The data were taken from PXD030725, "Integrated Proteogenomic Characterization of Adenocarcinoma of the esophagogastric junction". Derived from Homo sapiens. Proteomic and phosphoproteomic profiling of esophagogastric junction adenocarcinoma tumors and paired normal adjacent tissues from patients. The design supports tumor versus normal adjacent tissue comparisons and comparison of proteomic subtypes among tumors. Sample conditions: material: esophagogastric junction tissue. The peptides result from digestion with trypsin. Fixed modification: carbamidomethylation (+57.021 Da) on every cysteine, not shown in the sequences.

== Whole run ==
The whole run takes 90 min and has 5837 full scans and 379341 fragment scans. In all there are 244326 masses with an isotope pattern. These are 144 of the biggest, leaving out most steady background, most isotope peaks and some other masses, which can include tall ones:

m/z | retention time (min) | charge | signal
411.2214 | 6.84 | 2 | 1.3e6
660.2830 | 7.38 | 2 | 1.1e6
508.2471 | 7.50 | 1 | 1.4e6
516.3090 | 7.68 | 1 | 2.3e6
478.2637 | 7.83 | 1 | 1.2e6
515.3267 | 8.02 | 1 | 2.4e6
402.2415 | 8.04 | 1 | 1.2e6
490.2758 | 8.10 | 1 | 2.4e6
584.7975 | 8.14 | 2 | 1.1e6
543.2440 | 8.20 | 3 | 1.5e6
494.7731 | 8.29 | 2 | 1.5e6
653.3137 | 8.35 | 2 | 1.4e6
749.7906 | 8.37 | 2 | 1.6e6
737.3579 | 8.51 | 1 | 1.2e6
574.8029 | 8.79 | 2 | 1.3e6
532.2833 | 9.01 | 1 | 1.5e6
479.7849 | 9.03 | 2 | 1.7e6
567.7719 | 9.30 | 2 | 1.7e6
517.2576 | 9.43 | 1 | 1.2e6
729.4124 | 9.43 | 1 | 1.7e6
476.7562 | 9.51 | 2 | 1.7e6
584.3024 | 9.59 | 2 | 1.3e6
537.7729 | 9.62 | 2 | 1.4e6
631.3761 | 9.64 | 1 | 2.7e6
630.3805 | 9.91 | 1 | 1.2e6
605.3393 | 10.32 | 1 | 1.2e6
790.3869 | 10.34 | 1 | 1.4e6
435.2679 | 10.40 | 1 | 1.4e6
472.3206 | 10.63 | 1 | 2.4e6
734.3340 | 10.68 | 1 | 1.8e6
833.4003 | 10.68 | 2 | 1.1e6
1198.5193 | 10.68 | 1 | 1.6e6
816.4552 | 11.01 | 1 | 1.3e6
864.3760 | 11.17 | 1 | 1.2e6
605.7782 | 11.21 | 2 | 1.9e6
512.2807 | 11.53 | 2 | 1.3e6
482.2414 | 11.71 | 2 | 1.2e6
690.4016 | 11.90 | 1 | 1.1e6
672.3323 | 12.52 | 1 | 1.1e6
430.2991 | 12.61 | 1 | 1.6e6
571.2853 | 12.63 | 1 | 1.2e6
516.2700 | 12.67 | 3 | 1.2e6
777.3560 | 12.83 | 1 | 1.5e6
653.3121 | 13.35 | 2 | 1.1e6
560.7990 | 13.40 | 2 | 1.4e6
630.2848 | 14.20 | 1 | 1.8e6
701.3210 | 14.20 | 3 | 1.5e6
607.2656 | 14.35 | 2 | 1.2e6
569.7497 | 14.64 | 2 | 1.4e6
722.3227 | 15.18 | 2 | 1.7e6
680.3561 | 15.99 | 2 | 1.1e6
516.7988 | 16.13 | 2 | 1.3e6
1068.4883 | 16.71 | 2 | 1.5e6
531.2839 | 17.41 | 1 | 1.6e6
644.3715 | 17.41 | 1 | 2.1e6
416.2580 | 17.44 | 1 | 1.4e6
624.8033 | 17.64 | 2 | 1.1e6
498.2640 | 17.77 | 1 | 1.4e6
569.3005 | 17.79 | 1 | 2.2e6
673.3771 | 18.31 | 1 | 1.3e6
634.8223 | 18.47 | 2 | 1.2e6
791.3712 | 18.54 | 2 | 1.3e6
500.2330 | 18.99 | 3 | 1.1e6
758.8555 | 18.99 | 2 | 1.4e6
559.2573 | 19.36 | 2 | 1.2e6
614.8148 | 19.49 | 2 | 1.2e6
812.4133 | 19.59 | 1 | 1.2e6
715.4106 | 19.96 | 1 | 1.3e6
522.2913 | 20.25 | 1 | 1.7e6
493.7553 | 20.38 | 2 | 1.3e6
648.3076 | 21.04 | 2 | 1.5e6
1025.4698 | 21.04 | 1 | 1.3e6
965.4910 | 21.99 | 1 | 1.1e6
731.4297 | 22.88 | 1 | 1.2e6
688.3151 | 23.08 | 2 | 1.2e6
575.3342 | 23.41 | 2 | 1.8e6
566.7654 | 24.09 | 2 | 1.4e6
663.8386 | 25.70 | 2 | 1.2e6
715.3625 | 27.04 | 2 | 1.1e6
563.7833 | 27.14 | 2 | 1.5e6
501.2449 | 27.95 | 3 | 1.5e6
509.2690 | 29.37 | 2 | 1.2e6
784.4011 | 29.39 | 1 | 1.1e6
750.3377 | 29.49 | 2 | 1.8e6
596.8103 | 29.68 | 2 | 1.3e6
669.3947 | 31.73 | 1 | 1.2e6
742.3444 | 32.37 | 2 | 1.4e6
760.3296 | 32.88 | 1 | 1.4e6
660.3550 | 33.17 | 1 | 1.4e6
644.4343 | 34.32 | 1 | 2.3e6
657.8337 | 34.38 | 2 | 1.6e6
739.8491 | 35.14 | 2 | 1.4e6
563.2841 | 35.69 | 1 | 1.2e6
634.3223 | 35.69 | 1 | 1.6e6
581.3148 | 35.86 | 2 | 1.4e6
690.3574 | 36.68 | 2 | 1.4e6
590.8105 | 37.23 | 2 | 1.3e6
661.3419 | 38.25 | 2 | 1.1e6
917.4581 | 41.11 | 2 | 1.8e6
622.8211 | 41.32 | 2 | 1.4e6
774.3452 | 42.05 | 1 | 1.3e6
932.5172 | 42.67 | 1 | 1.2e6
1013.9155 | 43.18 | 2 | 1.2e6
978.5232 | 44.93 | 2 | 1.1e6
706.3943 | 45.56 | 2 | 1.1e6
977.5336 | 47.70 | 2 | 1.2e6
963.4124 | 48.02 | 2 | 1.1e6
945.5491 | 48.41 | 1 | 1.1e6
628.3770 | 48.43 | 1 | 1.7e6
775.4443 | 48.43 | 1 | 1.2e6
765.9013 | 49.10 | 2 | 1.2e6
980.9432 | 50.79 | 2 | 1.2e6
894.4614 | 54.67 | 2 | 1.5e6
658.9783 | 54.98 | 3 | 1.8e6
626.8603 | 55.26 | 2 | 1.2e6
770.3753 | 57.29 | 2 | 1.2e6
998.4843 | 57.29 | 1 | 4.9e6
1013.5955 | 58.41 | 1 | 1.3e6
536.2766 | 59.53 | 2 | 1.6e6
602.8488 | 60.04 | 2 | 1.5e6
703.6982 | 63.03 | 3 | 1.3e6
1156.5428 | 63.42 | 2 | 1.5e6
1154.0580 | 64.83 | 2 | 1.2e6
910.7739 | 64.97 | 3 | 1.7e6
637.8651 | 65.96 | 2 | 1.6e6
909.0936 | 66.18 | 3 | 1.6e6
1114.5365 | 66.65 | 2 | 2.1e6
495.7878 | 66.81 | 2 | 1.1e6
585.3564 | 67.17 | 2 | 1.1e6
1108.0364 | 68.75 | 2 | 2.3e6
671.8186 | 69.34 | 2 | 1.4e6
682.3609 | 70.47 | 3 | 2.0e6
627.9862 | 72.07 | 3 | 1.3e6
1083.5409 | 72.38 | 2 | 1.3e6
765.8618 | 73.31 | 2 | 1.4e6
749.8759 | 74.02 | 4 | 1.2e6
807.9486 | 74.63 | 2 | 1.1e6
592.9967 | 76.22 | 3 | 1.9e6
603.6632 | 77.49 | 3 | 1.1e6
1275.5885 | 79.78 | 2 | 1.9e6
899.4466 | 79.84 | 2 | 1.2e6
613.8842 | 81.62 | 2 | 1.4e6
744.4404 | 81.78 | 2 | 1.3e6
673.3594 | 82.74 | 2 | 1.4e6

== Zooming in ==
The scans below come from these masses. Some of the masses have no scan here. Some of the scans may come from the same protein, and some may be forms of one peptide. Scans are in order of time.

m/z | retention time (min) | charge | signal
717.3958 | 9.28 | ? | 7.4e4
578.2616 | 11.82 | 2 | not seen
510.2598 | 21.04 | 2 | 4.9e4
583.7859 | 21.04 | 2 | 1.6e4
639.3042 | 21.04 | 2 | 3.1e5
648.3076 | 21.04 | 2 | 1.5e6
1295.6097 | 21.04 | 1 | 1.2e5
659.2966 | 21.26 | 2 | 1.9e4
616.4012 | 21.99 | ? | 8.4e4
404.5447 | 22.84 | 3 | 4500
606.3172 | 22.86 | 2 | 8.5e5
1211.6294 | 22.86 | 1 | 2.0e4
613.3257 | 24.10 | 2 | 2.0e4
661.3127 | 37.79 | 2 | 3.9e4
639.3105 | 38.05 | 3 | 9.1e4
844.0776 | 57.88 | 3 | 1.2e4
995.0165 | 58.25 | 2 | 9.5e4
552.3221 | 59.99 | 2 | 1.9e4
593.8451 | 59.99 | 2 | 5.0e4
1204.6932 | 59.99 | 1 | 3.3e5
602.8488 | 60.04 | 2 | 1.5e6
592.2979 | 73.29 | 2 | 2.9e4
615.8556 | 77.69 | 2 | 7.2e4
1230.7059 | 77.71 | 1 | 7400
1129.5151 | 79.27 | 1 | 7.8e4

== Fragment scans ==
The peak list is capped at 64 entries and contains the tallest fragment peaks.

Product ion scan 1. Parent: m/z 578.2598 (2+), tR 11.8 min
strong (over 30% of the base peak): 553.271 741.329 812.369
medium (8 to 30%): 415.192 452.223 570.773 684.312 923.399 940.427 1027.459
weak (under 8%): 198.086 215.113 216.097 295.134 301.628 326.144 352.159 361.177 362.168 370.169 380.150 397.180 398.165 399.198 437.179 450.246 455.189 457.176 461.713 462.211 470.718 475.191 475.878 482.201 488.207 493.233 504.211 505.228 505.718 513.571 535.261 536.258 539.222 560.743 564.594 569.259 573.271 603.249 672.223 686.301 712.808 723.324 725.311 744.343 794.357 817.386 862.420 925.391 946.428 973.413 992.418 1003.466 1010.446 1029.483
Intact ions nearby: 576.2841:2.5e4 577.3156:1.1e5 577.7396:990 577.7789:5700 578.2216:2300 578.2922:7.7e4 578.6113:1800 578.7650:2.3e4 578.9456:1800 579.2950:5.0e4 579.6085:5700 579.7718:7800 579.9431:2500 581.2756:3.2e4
ID: GASQAGMTGYGR [confident, 99%]
Interpreted peaks: 198.086 = b3-18; 215.113 = y2-17; 216.097 = b3; 326.144 = b4-18; 362.168 = y7-18^2+; 397.180 = b5-18; 398.165 = b5-17; 415.192 = b5; 452.223 = y4; 455.189 = b6-17; 461.713 = y9-18^2+; 470.718 = y9^2+; 505.228 = y10-18^2+; 505.718 = y10-17^2+; 535.261 = y5-18; 553.271 = y5; 569.259 = parent-18^2+; 603.249 = b7; 684.312 = y6; 723.324 = y7-18; 741.329 = y7; 794.357 = y8-18; 812.369 = y8; 923.399 = y9-17; 940.427 = y9; 1027.459 = y10

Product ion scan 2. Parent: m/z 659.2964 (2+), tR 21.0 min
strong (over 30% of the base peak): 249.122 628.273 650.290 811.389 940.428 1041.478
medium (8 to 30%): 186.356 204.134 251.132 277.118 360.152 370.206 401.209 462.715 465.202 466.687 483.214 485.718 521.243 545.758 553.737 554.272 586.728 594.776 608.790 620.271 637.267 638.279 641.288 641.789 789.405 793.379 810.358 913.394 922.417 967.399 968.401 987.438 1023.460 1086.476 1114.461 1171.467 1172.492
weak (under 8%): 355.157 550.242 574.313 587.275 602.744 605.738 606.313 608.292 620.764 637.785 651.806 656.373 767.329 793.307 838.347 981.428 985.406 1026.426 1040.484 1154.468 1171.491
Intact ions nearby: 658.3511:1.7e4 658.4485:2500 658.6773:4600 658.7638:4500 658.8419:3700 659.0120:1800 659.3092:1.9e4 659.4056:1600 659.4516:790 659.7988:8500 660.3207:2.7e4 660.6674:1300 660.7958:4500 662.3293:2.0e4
ID: EFTESQLQEGK, carrying a sodium ion in place of a proton (+21.982 Da) at an undetermined site [fairly confident, 90%]
Interpreted peaks: 204.134 = y2; 249.122 = a2; 277.118 = b2; 360.152 = b3-18; 370.206 = internal-QLQ; 521.243 = y9^2+; 574.313 = y5; 594.776 = y10^2+; 650.290 = parent-18^2+; 789.405 = y7; 922.417 = y8-18; 940.428 = y8; 967.399 = b8-18; 968.401 = b8-17; 985.406 = b8; 1023.460 = y9-18; 1041.478 = y9; 1114.461 = b9; 1154.468 = b10-17; 1171.491 = b10; 1172.492 = b10 iso1

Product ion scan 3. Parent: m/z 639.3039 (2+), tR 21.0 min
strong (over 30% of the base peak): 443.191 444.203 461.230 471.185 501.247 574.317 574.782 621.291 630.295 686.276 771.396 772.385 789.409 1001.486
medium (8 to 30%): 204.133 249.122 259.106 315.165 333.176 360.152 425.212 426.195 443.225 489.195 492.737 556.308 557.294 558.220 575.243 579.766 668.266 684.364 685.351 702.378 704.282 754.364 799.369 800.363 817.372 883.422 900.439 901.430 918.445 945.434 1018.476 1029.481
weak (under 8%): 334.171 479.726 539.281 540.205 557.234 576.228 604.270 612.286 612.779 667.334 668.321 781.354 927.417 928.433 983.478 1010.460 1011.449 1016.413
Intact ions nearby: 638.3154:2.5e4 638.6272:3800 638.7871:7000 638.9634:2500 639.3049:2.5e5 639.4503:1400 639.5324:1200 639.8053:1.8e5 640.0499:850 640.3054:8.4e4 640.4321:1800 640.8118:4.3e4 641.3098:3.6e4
Relative to scan 2, this peptide measures about 39.98 Da lighter. The peaks in common include that scan's y2, y5 and y7. Shifted by that mass, divided by the ion's charge: that scan's b8 to 945.434, y9 to 1001.486, y9^2+ to 501.247, y10^2+ to 574.782.
ID: EFT(-18.01)ESQLQEGK [fairly confident, 85%] / EFTE(-18.01)SQLQEGK [doubtful, 5%]
Interpreted peaks, assuming the first: 204.133 = y2; 249.122 = a2; 259.106 = b2-18; 315.165 = y3-18; 333.176 = y3; 360.152 = b3; 443.225 = y4-18; 444.203 = y4-17; 461.230 = y4; 471.185 = b4-18; 489.195 = b4; 492.737 = y9-17^2+; 501.247 = y9^2+; 556.308 = y5-18; 557.294 = y5-17; 558.220 = b5-18; 574.317 = y5; 574.782 = y10^2+; 576.228 = b5; 630.295 = parent-18^2+; 684.364 = y6-18; 685.351 = y6-17; 686.276 = b6-18; 702.378 = y6; 704.282 = b6; 771.396 = y7-18; 772.385 = y7-17; 789.409 = y7; 799.369 = b7-18; 817.372 = b7; 900.439 = y8-18; 901.430 = y8-17; 918.445 = y8; 927.417 = b8-18; 945.434 = b8; 983.478 = y9-18; 1001.486 = y9

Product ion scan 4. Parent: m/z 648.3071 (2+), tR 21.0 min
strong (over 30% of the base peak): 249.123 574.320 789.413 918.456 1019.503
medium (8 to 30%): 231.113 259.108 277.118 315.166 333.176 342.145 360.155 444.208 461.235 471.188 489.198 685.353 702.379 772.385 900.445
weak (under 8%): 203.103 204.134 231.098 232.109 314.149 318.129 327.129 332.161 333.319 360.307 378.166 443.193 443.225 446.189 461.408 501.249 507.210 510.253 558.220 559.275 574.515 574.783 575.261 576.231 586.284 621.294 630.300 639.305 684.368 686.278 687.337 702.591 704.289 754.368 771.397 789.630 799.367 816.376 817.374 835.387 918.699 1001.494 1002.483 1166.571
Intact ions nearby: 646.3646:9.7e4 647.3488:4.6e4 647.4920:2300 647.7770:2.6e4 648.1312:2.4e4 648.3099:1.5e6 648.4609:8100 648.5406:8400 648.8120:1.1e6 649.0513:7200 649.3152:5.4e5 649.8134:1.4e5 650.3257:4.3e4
Compared with scan 3, this peptide measures about 18.01 Da heavier. Shared peaks include scan 3's y2, y3, y4, y5, y6, y7 and y8. Moved by the same mass, divided by the ion's charge: that scan's b3 to 378.166, b4 to 507.210, b7 to 835.387, y9 to 1019.503, y9^2+ to 510.253.
ID: EFTESQLQEGK [confident, 99%]
Interpreted peaks: 203.103 = internal-TE-28; 204.134 = y2; 231.098 = internal-TE; 249.123 = a2; 259.108 = b2-18; 277.118 = b2; 315.166 = y3-18; 318.129 = internal-TES; 333.176 = y3; 360.155 = b3-18; 378.166 = b3; 443.225 = y4-18; 444.208 = y4-17; 446.189 = internal-TESQ; 461.235 = y4; 489.198 = b4-18; 501.249 = y9-18^2+; 507.210 = b4; 510.253 = y9^2+; 574.320 = y5; 574.783 = y10-18^2+; 576.231 = b5-18; 639.305 = parent-18^2+; 684.368 = y6-18; 685.353 = y6-17; 702.379 = y6; 704.289 = b6-18; 771.397 = y7-18; 772.385 = y7-17; 789.413 = y7; 817.374 = b7-18; 835.387 = b7; 900.445 = y8-18; 918.456 = y8; 1001.494 = y9-18; 1002.483 = y9-17; 1019.503 = y9; 1166.571 = y10

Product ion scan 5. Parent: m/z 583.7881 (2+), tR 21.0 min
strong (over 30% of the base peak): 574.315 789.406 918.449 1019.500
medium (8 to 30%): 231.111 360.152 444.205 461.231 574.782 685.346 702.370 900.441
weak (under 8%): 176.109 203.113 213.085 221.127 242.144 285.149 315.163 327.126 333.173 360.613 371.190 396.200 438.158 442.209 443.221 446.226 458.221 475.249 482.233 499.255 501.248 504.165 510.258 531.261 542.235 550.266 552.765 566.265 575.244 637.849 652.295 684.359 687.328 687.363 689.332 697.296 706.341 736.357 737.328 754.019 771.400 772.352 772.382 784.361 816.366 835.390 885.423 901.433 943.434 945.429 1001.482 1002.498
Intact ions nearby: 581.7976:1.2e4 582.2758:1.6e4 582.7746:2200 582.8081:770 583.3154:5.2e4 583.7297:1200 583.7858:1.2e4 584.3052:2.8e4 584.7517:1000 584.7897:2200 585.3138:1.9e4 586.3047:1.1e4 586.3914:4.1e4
Against scan 4, this peptide measures about 129.04 Da lighter. The two peak together, so the shorter may have broken off the longer in the ion source. Recurring here: that scan's y3, y4, y5, y6, y7, y8, y9 and y9^2+. Moved by the same mass: that scan's b7 to 706.341 (b6 here).
ID: FTESQLQEGK [confident, 99%]
Interpreted peaks: 221.127 = a2; 231.111 = b2-18; 315.163 = y3-18; 333.173 = y3; 360.152 = b3-18; 371.190 = internal-LQE; 443.221 = y4-18; 444.205 = y4-17; 458.221 = internal-ESQL; 461.231 = y4; 501.248 = y9-18^2+; 510.258 = y9^2+; 574.315 = y5; 574.782 = parent-18^2+; 575.244 = b5-18; 684.359 = y6-18; 685.346 = y6-17; 702.370 = y6; 706.341 = b6; 771.400 = y7-18; 772.382 = y7-17; 789.406 = y7; 900.441 = y8-18; 901.433 = y8-17; 918.449 = y8; 945.429 = b8-18; 1001.482 = y9-18; 1019.500 = y9

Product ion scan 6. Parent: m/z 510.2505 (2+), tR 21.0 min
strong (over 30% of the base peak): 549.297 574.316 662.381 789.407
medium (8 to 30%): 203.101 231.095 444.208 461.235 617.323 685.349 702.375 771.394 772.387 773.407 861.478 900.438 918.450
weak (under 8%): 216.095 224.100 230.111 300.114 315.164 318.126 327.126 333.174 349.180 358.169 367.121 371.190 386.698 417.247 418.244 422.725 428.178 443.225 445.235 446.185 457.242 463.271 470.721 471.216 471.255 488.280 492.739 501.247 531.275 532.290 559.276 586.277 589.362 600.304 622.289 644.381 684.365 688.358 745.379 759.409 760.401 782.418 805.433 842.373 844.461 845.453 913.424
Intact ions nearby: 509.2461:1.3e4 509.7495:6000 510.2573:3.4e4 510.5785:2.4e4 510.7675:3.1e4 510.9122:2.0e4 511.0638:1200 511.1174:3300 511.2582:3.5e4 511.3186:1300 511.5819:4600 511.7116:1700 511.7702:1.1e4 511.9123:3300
Compared with scan 5, this peptide measures about 147.08 Da lighter. The two peak together, so the shorter may have broken off the longer in the ion source. Shared peaks include that scan's y3, y4, y5, y6, y7 and y8. Shifted by that mass: that scan's b6 to 559.276 (b5 here).
ID: TESQLQEGK [confident, 99%]
Interpreted peaks: 203.101 = a2; 216.095 = internal-SQ; 231.095 = b2; 300.114 = b3-18; 315.164 = y3-18; 318.126 = b3; 333.174 = y3; 371.190 = internal-LQE; 386.698 = y7-17^2+; 428.178 = b4-18; 443.225 = y4-18; 444.208 = y4-17; 446.185 = b4; 457.242 = internal-SQLQ; 461.235 = y4; 501.247 = parent-18^2+; 531.275 = a5; 559.276 = b5; 574.316 = y5; 684.365 = y6-18; 685.349 = y6-17; 702.375 = y6; 771.394 = y7-18; 772.387 = y7-17; 789.407 = y7; 900.438 = y8-18; 918.450 = y8

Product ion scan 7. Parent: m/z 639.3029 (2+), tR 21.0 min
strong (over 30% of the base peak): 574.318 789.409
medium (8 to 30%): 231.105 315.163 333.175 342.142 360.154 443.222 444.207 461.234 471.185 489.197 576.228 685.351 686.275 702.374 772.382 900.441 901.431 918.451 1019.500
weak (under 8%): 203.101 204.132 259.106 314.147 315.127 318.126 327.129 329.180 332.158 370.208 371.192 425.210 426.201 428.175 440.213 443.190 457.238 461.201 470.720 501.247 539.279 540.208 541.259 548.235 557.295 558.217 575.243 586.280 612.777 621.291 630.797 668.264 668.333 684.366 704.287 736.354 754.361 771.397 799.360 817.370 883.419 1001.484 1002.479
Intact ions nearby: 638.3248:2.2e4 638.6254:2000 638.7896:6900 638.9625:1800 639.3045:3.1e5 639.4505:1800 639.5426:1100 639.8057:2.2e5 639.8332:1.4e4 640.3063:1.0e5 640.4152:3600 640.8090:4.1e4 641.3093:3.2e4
Compared with scan 4, the neutral mass is about 18.01 Da lighter. Shared peaks include scan 4's y2, y3, y4, y5, y6, y7, y8 and y9. Shifted by that mass: scan 4's b2 to 259.106, b3 to 360.154, b4 to 489.197, b7 to 817.370.
ID: (-18.01)-EFTESQLQEGK [leaning, 75%]
Interpreted peaks: 204.132 = y2; 259.106 = b2; 315.127 = internal-QEG; 315.163 = y3-18; 318.126 = internal-TES; 329.180 = internal-SQL; 332.158 = a3; 333.175 = y3; 342.142 = b3-18; 360.154 = b3; 370.208 = internal-QLQ; 371.192 = internal-LQE; 443.222 = y4-18; 444.207 = y4-17; 457.238 = internal-SQLQ; 461.201 = a4; 461.234 = y4; 471.185 = b4-18; 489.197 = b4; 501.247 = y9-18^2+; 548.235 = a5; 557.295 = y5-17; 558.217 = b5-18; 574.318 = y5; 576.228 = b5; 684.366 = y6-18; 685.351 = y6-17; 686.275 = b6-18; 702.374 = y6; 704.287 = b6; 771.397 = y7-18; 772.382 = y7-17; 789.409 = y7; 799.360 = b7-18; 817.370 = b7; 900.441 = y8-18; 901.431 = y8-17; 918.451 = y8; 1001.484 = y9-18; 1002.479 = y9-17; 1019.500 = y9

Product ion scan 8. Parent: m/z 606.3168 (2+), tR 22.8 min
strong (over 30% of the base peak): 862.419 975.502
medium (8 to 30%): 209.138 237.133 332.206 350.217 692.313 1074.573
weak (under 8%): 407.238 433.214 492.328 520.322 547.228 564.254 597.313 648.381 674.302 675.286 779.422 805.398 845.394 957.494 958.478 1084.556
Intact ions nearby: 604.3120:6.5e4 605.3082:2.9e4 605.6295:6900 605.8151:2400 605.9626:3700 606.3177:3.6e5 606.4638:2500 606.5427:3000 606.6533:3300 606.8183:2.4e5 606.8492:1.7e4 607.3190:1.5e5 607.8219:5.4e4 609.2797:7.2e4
ID: HVIGLQMGSNR [confident, 99%]
Interpreted peaks: 209.138 = a2; 237.133 = b2; 332.206 = b3-18; 350.217 = b3; 407.238 = b4; 433.214 = y4; 492.328 = a5; 520.322 = b5; 547.228 = y5-17; 564.254 = y5; 597.313 = parent-18^2+; 648.381 = b6; 674.302 = y6-18; 675.286 = y6-17; 692.313 = y6; 779.422 = b7; 805.398 = y7; 845.394 = y8-17; 862.419 = y8; 957.494 = y9-18; 958.478 = y9-17; 975.502 = y9; 1074.573 = y10

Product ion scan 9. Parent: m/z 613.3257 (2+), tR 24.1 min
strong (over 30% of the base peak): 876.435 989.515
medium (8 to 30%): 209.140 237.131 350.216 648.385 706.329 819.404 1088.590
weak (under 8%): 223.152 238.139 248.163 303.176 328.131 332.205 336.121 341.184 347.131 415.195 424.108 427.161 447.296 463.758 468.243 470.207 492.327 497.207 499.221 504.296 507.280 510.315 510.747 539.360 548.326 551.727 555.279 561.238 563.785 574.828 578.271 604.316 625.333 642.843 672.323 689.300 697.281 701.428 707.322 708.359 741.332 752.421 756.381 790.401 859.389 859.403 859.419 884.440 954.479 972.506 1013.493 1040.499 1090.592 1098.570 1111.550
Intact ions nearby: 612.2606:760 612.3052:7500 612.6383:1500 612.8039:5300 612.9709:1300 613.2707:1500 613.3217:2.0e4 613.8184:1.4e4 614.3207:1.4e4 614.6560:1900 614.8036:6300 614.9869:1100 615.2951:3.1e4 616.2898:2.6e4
Against scan 8, this peptide measures about 14.02 Da heavier. Shared peaks include scan 8's b2, b3 and b6. Moved by the same mass: scan 8's y5 to 578.271, y6 to 706.329, y7 to 819.404, y8 to 876.435, y9 to 989.515.
ID: HVIGLQMGSNR(+14.02) [fairly confident, 85%]
Interpreted peaks: 209.140 = a2; 237.131 = b2; 303.176 = y2; 332.205 = b3-18; 350.216 = b3; 510.747 = b10-17^2+; 561.238 = y5-17; 578.271 = y5; 604.316 = parent-18^2+; 648.385 = b6; 689.300 = y6-17; 706.329 = y6; 819.404 = y7; 859.403 = y8-17; 876.435 = y8; 972.506 = y9-17; 989.515 = y9; 1088.590 = y10

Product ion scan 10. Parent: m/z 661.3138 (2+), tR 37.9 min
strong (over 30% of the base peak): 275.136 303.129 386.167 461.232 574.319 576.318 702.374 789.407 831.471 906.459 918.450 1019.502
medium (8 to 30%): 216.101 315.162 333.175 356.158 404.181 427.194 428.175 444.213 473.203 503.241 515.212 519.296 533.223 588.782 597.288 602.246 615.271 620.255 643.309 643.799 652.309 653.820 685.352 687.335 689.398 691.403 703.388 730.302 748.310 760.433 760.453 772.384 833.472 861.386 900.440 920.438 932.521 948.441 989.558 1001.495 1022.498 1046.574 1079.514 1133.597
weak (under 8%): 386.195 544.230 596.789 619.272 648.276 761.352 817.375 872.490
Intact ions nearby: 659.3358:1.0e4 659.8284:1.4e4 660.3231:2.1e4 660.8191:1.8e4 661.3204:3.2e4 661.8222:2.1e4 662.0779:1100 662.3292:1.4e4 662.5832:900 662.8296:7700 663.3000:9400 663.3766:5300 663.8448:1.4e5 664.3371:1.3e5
Relative to scan 4, the neutral mass is about 26.01 Da heavier. Shared peaks include scan 4's y3, y4, y5, y6, y7, y8 and y9. Moved by the same mass: scan 4's b2 to 303.129, b3 to 404.181, b4 to 533.223, b7 to 861.386.
ID: (+26.02)-EFTESQLQEGK [fairly confident, 90%]
Interpreted peaks: 275.136 = a2; 303.129 = b2; 315.162 = y3-18; 333.175 = y3; 386.167 = b3-18; 404.181 = b3; 444.213 = y4-17; 461.232 = y4; 515.212 = b4-18; 533.223 = b4; 574.319 = y5; 602.246 = b5-18; 620.255 = b5; 652.309 = parent-18^2+; 685.352 = y6-17; 702.374 = y6; 730.302 = b6-18; 748.310 = b6; 772.384 = y7-17; 789.407 = y7; 861.386 = b7; 900.440 = y8-18; 918.450 = y8; 1001.495 = y9-18; 1019.502 = y9

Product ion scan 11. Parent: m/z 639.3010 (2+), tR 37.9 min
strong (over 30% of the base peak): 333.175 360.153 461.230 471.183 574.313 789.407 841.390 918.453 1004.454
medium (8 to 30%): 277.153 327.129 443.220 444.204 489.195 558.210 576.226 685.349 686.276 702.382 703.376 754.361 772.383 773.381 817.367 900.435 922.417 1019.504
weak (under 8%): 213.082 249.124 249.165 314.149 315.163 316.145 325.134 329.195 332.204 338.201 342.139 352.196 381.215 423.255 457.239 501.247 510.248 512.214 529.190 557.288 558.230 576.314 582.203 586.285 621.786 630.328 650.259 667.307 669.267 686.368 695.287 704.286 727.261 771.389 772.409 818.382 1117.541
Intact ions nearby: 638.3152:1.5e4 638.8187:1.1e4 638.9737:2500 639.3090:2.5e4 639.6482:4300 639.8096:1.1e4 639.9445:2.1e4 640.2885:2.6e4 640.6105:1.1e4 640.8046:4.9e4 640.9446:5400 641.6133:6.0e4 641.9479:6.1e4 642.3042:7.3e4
Against scan 4, this peptide measures about 18.01 Da lighter. Recurring here: scan 4's y3, y4, y5, y6, y7, y8, y9 and y9^2+. Shifted by that mass: scan 4's b3 to 360.153, b4 to 489.195, b7 to 817.367.
ID: (-18.01)-EFTESQLQEGK [leaning, 75%]
Interpreted peaks: 249.124 = internal-FT; 315.163 = y3-18; 316.145 = y3-17; 333.175 = y3; 342.139 = b3-18; 360.153 = b3; 443.220 = y4-18; 444.204 = y4-17; 457.239 = internal-SQLQ; 461.230 = y4; 471.183 = b4-18; 489.195 = b4; 501.247 = y9-18^2+; 510.248 = y9^2+; 557.288 = y5-17; 558.210 = b5-18; 574.313 = y5; 576.226 = b5; 685.349 = y6-17; 686.276 = b6-18; 702.382 = y6; 704.286 = b6; 771.389 = y7-18; 772.383 = y7-17; 789.407 = y7; 817.367 = b7; 900.435 = y8-18; 918.453 = y8; 1019.504 = y9

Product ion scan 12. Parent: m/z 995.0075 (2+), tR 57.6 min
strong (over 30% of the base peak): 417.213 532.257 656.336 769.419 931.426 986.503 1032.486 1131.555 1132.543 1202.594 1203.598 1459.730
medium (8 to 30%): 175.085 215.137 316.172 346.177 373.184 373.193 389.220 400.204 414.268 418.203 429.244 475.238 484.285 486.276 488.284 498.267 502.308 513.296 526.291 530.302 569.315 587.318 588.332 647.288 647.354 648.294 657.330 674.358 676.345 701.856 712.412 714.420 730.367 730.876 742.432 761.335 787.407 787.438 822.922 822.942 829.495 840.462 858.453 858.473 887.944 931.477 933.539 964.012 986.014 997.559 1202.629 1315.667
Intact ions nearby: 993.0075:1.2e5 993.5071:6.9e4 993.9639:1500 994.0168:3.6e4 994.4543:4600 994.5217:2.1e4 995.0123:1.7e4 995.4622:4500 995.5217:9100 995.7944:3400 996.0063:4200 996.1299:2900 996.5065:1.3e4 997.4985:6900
ID: TLMALGSLAVTK(+42.01)NDGHYR [fairly confident, 90%]
Interpreted peaks: 215.137 = b2; 346.177 = b3; 389.220 = a4; 417.213 = b4; 475.238 = y3; 502.308 = a5; 530.302 = b5; 532.257 = y4; 569.315 = b6-18; 587.318 = b6; 647.288 = y5; 656.336 = b7-18; 674.358 = b7; 701.856 = y12^2+; 730.367 = y13^2+; 761.335 = y6; 769.419 = b8-18; 787.438 = b8; 840.462 = b9-18; 858.473 = b9; 887.944 = y16^2+; 931.426 = y7; 986.014 = parent-18^2+; 986.503 = parent-17^2+; 1032.486 = y8; 1131.555 = y9; 1202.594 = y10; 1203.598 = y10 iso1; 1315.667 = y11; 1459.730 = y13

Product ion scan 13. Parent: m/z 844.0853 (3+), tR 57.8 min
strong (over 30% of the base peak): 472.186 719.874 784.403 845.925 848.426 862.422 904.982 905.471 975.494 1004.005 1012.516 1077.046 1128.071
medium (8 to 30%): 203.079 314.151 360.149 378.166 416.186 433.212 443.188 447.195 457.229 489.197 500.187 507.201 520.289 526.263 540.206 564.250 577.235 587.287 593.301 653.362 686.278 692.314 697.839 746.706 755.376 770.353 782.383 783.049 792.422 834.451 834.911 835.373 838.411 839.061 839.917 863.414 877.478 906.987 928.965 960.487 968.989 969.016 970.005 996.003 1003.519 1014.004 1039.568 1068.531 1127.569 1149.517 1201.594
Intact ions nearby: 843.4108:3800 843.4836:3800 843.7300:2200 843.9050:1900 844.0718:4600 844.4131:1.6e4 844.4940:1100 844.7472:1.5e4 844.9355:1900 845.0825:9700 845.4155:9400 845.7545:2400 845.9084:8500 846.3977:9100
ID: EFTESQLQEGK(+42.01)HVIGLQMGSNR [doubtful, 30%]
Interpreted peaks: 360.149 = b3-18; 378.166 = b3; 416.186 = y4-17; 433.212 = y4; 489.197 = b4-18; 507.201 = b4; 564.250 = y5; 692.314 = y6; 719.874 = y13^2+; 784.403 = y14^2+; 834.911 = b14^2+; 835.373 = b7; 838.411 = parent-17^3+; 839.917 = y15-17^2+; 848.426 = y15^2+; 862.422 = y8; 863.414 = b15^2+; 904.982 = y16^2+; 960.487 = y17-17^2+; 969.016 = y17^2+; 975.494 = y9; 1003.519 = y18-18^2+; 1004.005 = y18-17^2+; 1012.516 = y18^2+; 1068.531 = y19-17^2+; 1077.046 = y19^2+; 1127.569 = y20^2+; 1149.517 = b10

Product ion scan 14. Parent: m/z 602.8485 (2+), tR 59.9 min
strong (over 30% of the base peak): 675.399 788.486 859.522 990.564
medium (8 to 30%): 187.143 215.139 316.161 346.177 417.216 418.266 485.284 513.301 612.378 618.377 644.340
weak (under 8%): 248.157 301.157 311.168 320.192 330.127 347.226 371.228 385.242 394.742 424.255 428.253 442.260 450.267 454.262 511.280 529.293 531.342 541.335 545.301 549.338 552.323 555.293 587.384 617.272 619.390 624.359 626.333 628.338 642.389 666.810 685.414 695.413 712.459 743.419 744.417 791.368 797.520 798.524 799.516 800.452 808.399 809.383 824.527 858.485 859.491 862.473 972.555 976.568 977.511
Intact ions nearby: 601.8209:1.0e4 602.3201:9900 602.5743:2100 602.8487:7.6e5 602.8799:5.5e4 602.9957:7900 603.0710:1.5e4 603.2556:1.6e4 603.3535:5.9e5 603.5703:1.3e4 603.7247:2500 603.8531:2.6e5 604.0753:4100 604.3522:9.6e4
Relative to scan 12, the neutral mass is about 784.32 Da lighter. The peaks in common include that scan's b2, b3, b4 and b9. Moved by the same mass: that scan's y10 to 418.266 (y4 here), y11 to 531.342 (y5 here), y13 to 675.399 (y7 here).
ID: TLMALGSLAVTK [confident, 99%]
Interpreted peaks: 187.143 = a2; 215.139 = b2; 248.157 = y2; 346.177 = b3; 347.226 = y3; 371.228 = internal-LGSL; 385.242 = internal-LAVT; 394.742 = y8^2+; 417.216 = b4; 418.266 = y4; 531.342 = y5; 552.323 = y11^2+; 618.377 = y6; 675.399 = y7; 788.486 = y8; 858.485 = b9; 859.522 = y9; 972.555 = y10-18; 990.564 = y10

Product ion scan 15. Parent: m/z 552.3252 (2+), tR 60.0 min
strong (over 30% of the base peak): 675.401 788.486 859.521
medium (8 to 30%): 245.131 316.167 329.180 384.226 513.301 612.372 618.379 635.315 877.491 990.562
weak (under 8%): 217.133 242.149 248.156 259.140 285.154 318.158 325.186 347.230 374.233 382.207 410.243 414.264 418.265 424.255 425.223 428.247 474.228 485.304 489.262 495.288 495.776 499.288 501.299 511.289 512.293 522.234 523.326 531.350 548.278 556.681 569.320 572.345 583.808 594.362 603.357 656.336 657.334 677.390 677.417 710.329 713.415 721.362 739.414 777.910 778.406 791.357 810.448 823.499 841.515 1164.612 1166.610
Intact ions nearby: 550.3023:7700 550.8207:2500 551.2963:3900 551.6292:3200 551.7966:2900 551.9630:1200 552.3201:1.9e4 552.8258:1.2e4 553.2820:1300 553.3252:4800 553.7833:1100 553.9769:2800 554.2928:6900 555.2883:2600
Relative to scan 14, the neutral mass is about 101.05 Da lighter. Recurring here: scan 14's y3, y4, y5, y6, y7, y8, y9 and y10. Shifted by that mass: scan 14's b3 to 245.131 (b2 here), b4 to 316.167 (b3 here).
ID: LMALGSLAVTK [confident, 99%]
Interpreted peaks: 242.149 = internal-ALG; 245.131 = b2; 316.167 = b3; 329.180 = internal-ALGS; 347.230 = y3; 418.265 = y4; 531.350 = y5; 618.379 = y6; 675.401 = y7; 739.414 = b8-18; 788.486 = y8; 841.515 = y9-18; 859.521 = y9; 990.562 = y10

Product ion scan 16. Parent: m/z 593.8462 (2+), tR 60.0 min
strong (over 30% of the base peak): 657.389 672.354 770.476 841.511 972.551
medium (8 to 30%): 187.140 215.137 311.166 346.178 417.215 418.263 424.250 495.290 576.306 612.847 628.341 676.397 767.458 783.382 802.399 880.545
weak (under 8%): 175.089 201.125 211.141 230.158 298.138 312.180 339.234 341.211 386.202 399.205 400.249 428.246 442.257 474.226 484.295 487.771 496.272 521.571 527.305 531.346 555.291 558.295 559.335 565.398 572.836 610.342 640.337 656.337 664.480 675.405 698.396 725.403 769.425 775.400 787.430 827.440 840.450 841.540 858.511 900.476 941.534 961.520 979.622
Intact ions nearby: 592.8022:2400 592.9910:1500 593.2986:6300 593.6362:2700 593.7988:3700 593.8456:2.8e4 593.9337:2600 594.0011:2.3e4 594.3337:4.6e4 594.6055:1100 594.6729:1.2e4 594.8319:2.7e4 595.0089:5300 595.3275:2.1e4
Relative to scan 14, this peptide measures about 18.00 Da lighter. Shared peaks include that scan's b2, b3, b4, y4 and y5. Moved by the same mass: scan 14's y7 to 657.389, y8 to 770.476, y9 to 841.511, y10 to 972.551.
ID: TLMALGS(-18.01)LAVTK [leaning, 80%] / TLMALGSLAVT(-18.01)K [doubtful, 10%]
Interpreted peaks, assuming the first: 215.137 = b2; 346.178 = b3; 399.205 = b4-18; 400.249 = y4-18; 417.215 = b4; 418.263 = y4; 531.346 = y5; 628.341 = a7; 656.337 = b7; 657.389 = y7; 769.425 = b8; 770.476 = y8; 840.450 = b9; 841.511 = y9; 972.551 = y10

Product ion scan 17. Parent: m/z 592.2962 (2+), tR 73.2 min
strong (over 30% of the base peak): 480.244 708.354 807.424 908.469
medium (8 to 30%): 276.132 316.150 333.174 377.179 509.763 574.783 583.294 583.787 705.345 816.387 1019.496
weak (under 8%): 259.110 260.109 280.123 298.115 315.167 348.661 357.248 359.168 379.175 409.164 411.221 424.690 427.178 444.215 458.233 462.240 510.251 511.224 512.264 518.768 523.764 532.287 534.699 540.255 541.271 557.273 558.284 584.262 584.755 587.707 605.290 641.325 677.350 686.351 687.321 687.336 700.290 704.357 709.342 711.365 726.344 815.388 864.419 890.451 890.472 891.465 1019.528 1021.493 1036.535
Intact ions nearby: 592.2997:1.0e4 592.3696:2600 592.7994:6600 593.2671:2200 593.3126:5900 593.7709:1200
ID: FQTVDLFEGK [confident, 99%]
Interpreted peaks: 259.110 = b2-17; 276.132 = b2; 315.167 = y3-18; 316.150 = y3-17; 333.174 = y3; 359.168 = b3-18; 377.179 = b3; 458.233 = b4-18; 462.240 = y4-18; 480.244 = y4; 509.763 = y9-18^2+; 510.251 = y9-17^2+; 518.768 = y9^2+; 583.294 = parent-18^2+; 583.787 = parent-17^2+; 686.351 = b6-18; 687.336 = b6-17; 704.357 = b6; 708.354 = y6; 807.424 = y7; 890.472 = y8-18; 908.469 = y8; 1019.496 = b9-18; 1036.535 = y9

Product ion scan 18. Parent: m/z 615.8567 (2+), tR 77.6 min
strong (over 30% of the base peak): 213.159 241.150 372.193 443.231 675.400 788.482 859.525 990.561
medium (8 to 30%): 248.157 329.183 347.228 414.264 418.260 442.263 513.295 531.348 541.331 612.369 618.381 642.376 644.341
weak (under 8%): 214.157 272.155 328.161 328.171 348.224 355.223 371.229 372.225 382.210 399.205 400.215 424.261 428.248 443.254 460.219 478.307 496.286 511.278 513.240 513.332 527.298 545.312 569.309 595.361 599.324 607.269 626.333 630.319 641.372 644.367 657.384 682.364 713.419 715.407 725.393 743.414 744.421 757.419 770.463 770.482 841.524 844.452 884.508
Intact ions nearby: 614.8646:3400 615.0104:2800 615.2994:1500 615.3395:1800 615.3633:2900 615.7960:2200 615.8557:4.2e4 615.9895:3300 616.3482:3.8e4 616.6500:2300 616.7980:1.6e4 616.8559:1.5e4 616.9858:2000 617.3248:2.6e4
Against scan 14, the neutral mass is about 26.02 Da heavier. Recurring here: that scan's y3, y4, y5, y6, y7, y8, y9 and y10. Moved by the same mass: scan 14's b2 to 241.150, b3 to 372.193, b4 to 443.231.
ID: (+26.02)-TLMALGSLAVTK [fairly confident, 85%]
Interpreted peaks: 213.159 = a2; 241.150 = b2; 248.157 = y2; 329.183 = internal-ALGS; 347.228 = y3; 371.229 = internal-LGSL; 372.193 = b3; 418.260 = y4; 443.231 = b4; 513.332 = y5-18; 531.348 = y5; 618.381 = y6; 657.384 = y7-18; 675.400 = y7; 682.364 = b7-18; 770.482 = y8-18; 788.482 = y8; 841.524 = y9-18; 859.525 = y9; 990.561 = y10

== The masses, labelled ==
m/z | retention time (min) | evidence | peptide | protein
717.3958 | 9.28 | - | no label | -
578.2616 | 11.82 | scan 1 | GASQAGMTGYGR | TAGLN
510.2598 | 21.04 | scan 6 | TESQLQEGK | TAGLN
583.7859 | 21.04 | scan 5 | FTESQLQEGK | TAGLN
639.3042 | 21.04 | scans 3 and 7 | EFT(-18.01)ESQLQEGK (site uncertain) | TAGLN
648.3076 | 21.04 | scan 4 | EFTESQLQEGK | TAGLN
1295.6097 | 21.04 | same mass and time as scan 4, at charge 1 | EFTESQLQEGK | TAGLN
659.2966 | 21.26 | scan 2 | EFTESQLQEGK with a sodium ion in place of a proton (+21.982 Da) (unlocalised) | TAGLN
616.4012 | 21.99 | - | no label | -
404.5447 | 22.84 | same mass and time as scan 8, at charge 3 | HVIGLQMGSNR | TAGLN
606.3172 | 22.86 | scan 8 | HVIGLQMGSNR | TAGLN
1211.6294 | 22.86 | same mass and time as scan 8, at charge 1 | HVIGLQMGSNR | TAGLN
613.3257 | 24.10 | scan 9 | HVIGLQMGSNR(+14.02) | TAGLN
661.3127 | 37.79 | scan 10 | (+26.02)-EFTESQLQEGK | TAGLN
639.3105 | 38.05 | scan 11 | (-18.01)-EFTESQLQEGK (uncertain) | TAGLN, if the peptide is right
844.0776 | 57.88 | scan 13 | EFTESQLQEGK(+42.01)HVIGLQMGSNR (only a guess) | TAGLN, if the peptide is right
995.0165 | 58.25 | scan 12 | TLMALGSLAVTK(+42.01)NDGHYR | TAGLN
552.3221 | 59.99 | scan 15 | LMALGSLAVTK | TAGLN
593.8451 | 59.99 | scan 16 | TLMALGS(-18.01)LAVTK (site uncertain) | TAGLN
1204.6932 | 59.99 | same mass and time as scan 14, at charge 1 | TLMALGSLAVTK | TAGLN
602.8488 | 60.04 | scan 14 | TLMALGSLAVTK | TAGLN
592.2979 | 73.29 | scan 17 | FQTVDLFEGK | TAGLN
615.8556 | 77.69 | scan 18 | (+26.02)-TLMALGSLAVTK | TAGLN
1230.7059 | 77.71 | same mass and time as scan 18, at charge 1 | (+26.02)-TLMALGSLAVTK | TAGLN
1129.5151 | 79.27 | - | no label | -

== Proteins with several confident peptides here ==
- Scans 1, 2, 3, 4, 5, 6, 8, 9, 10, 12, 14, 15, 16, 17 and 18: 9 peptides of Transgelin (TAGLN, Q01995). These scans cover residues 112-121, 129-146 and 162-195 of its 201 residues. Scans 7, 11 and 13 may belong here too.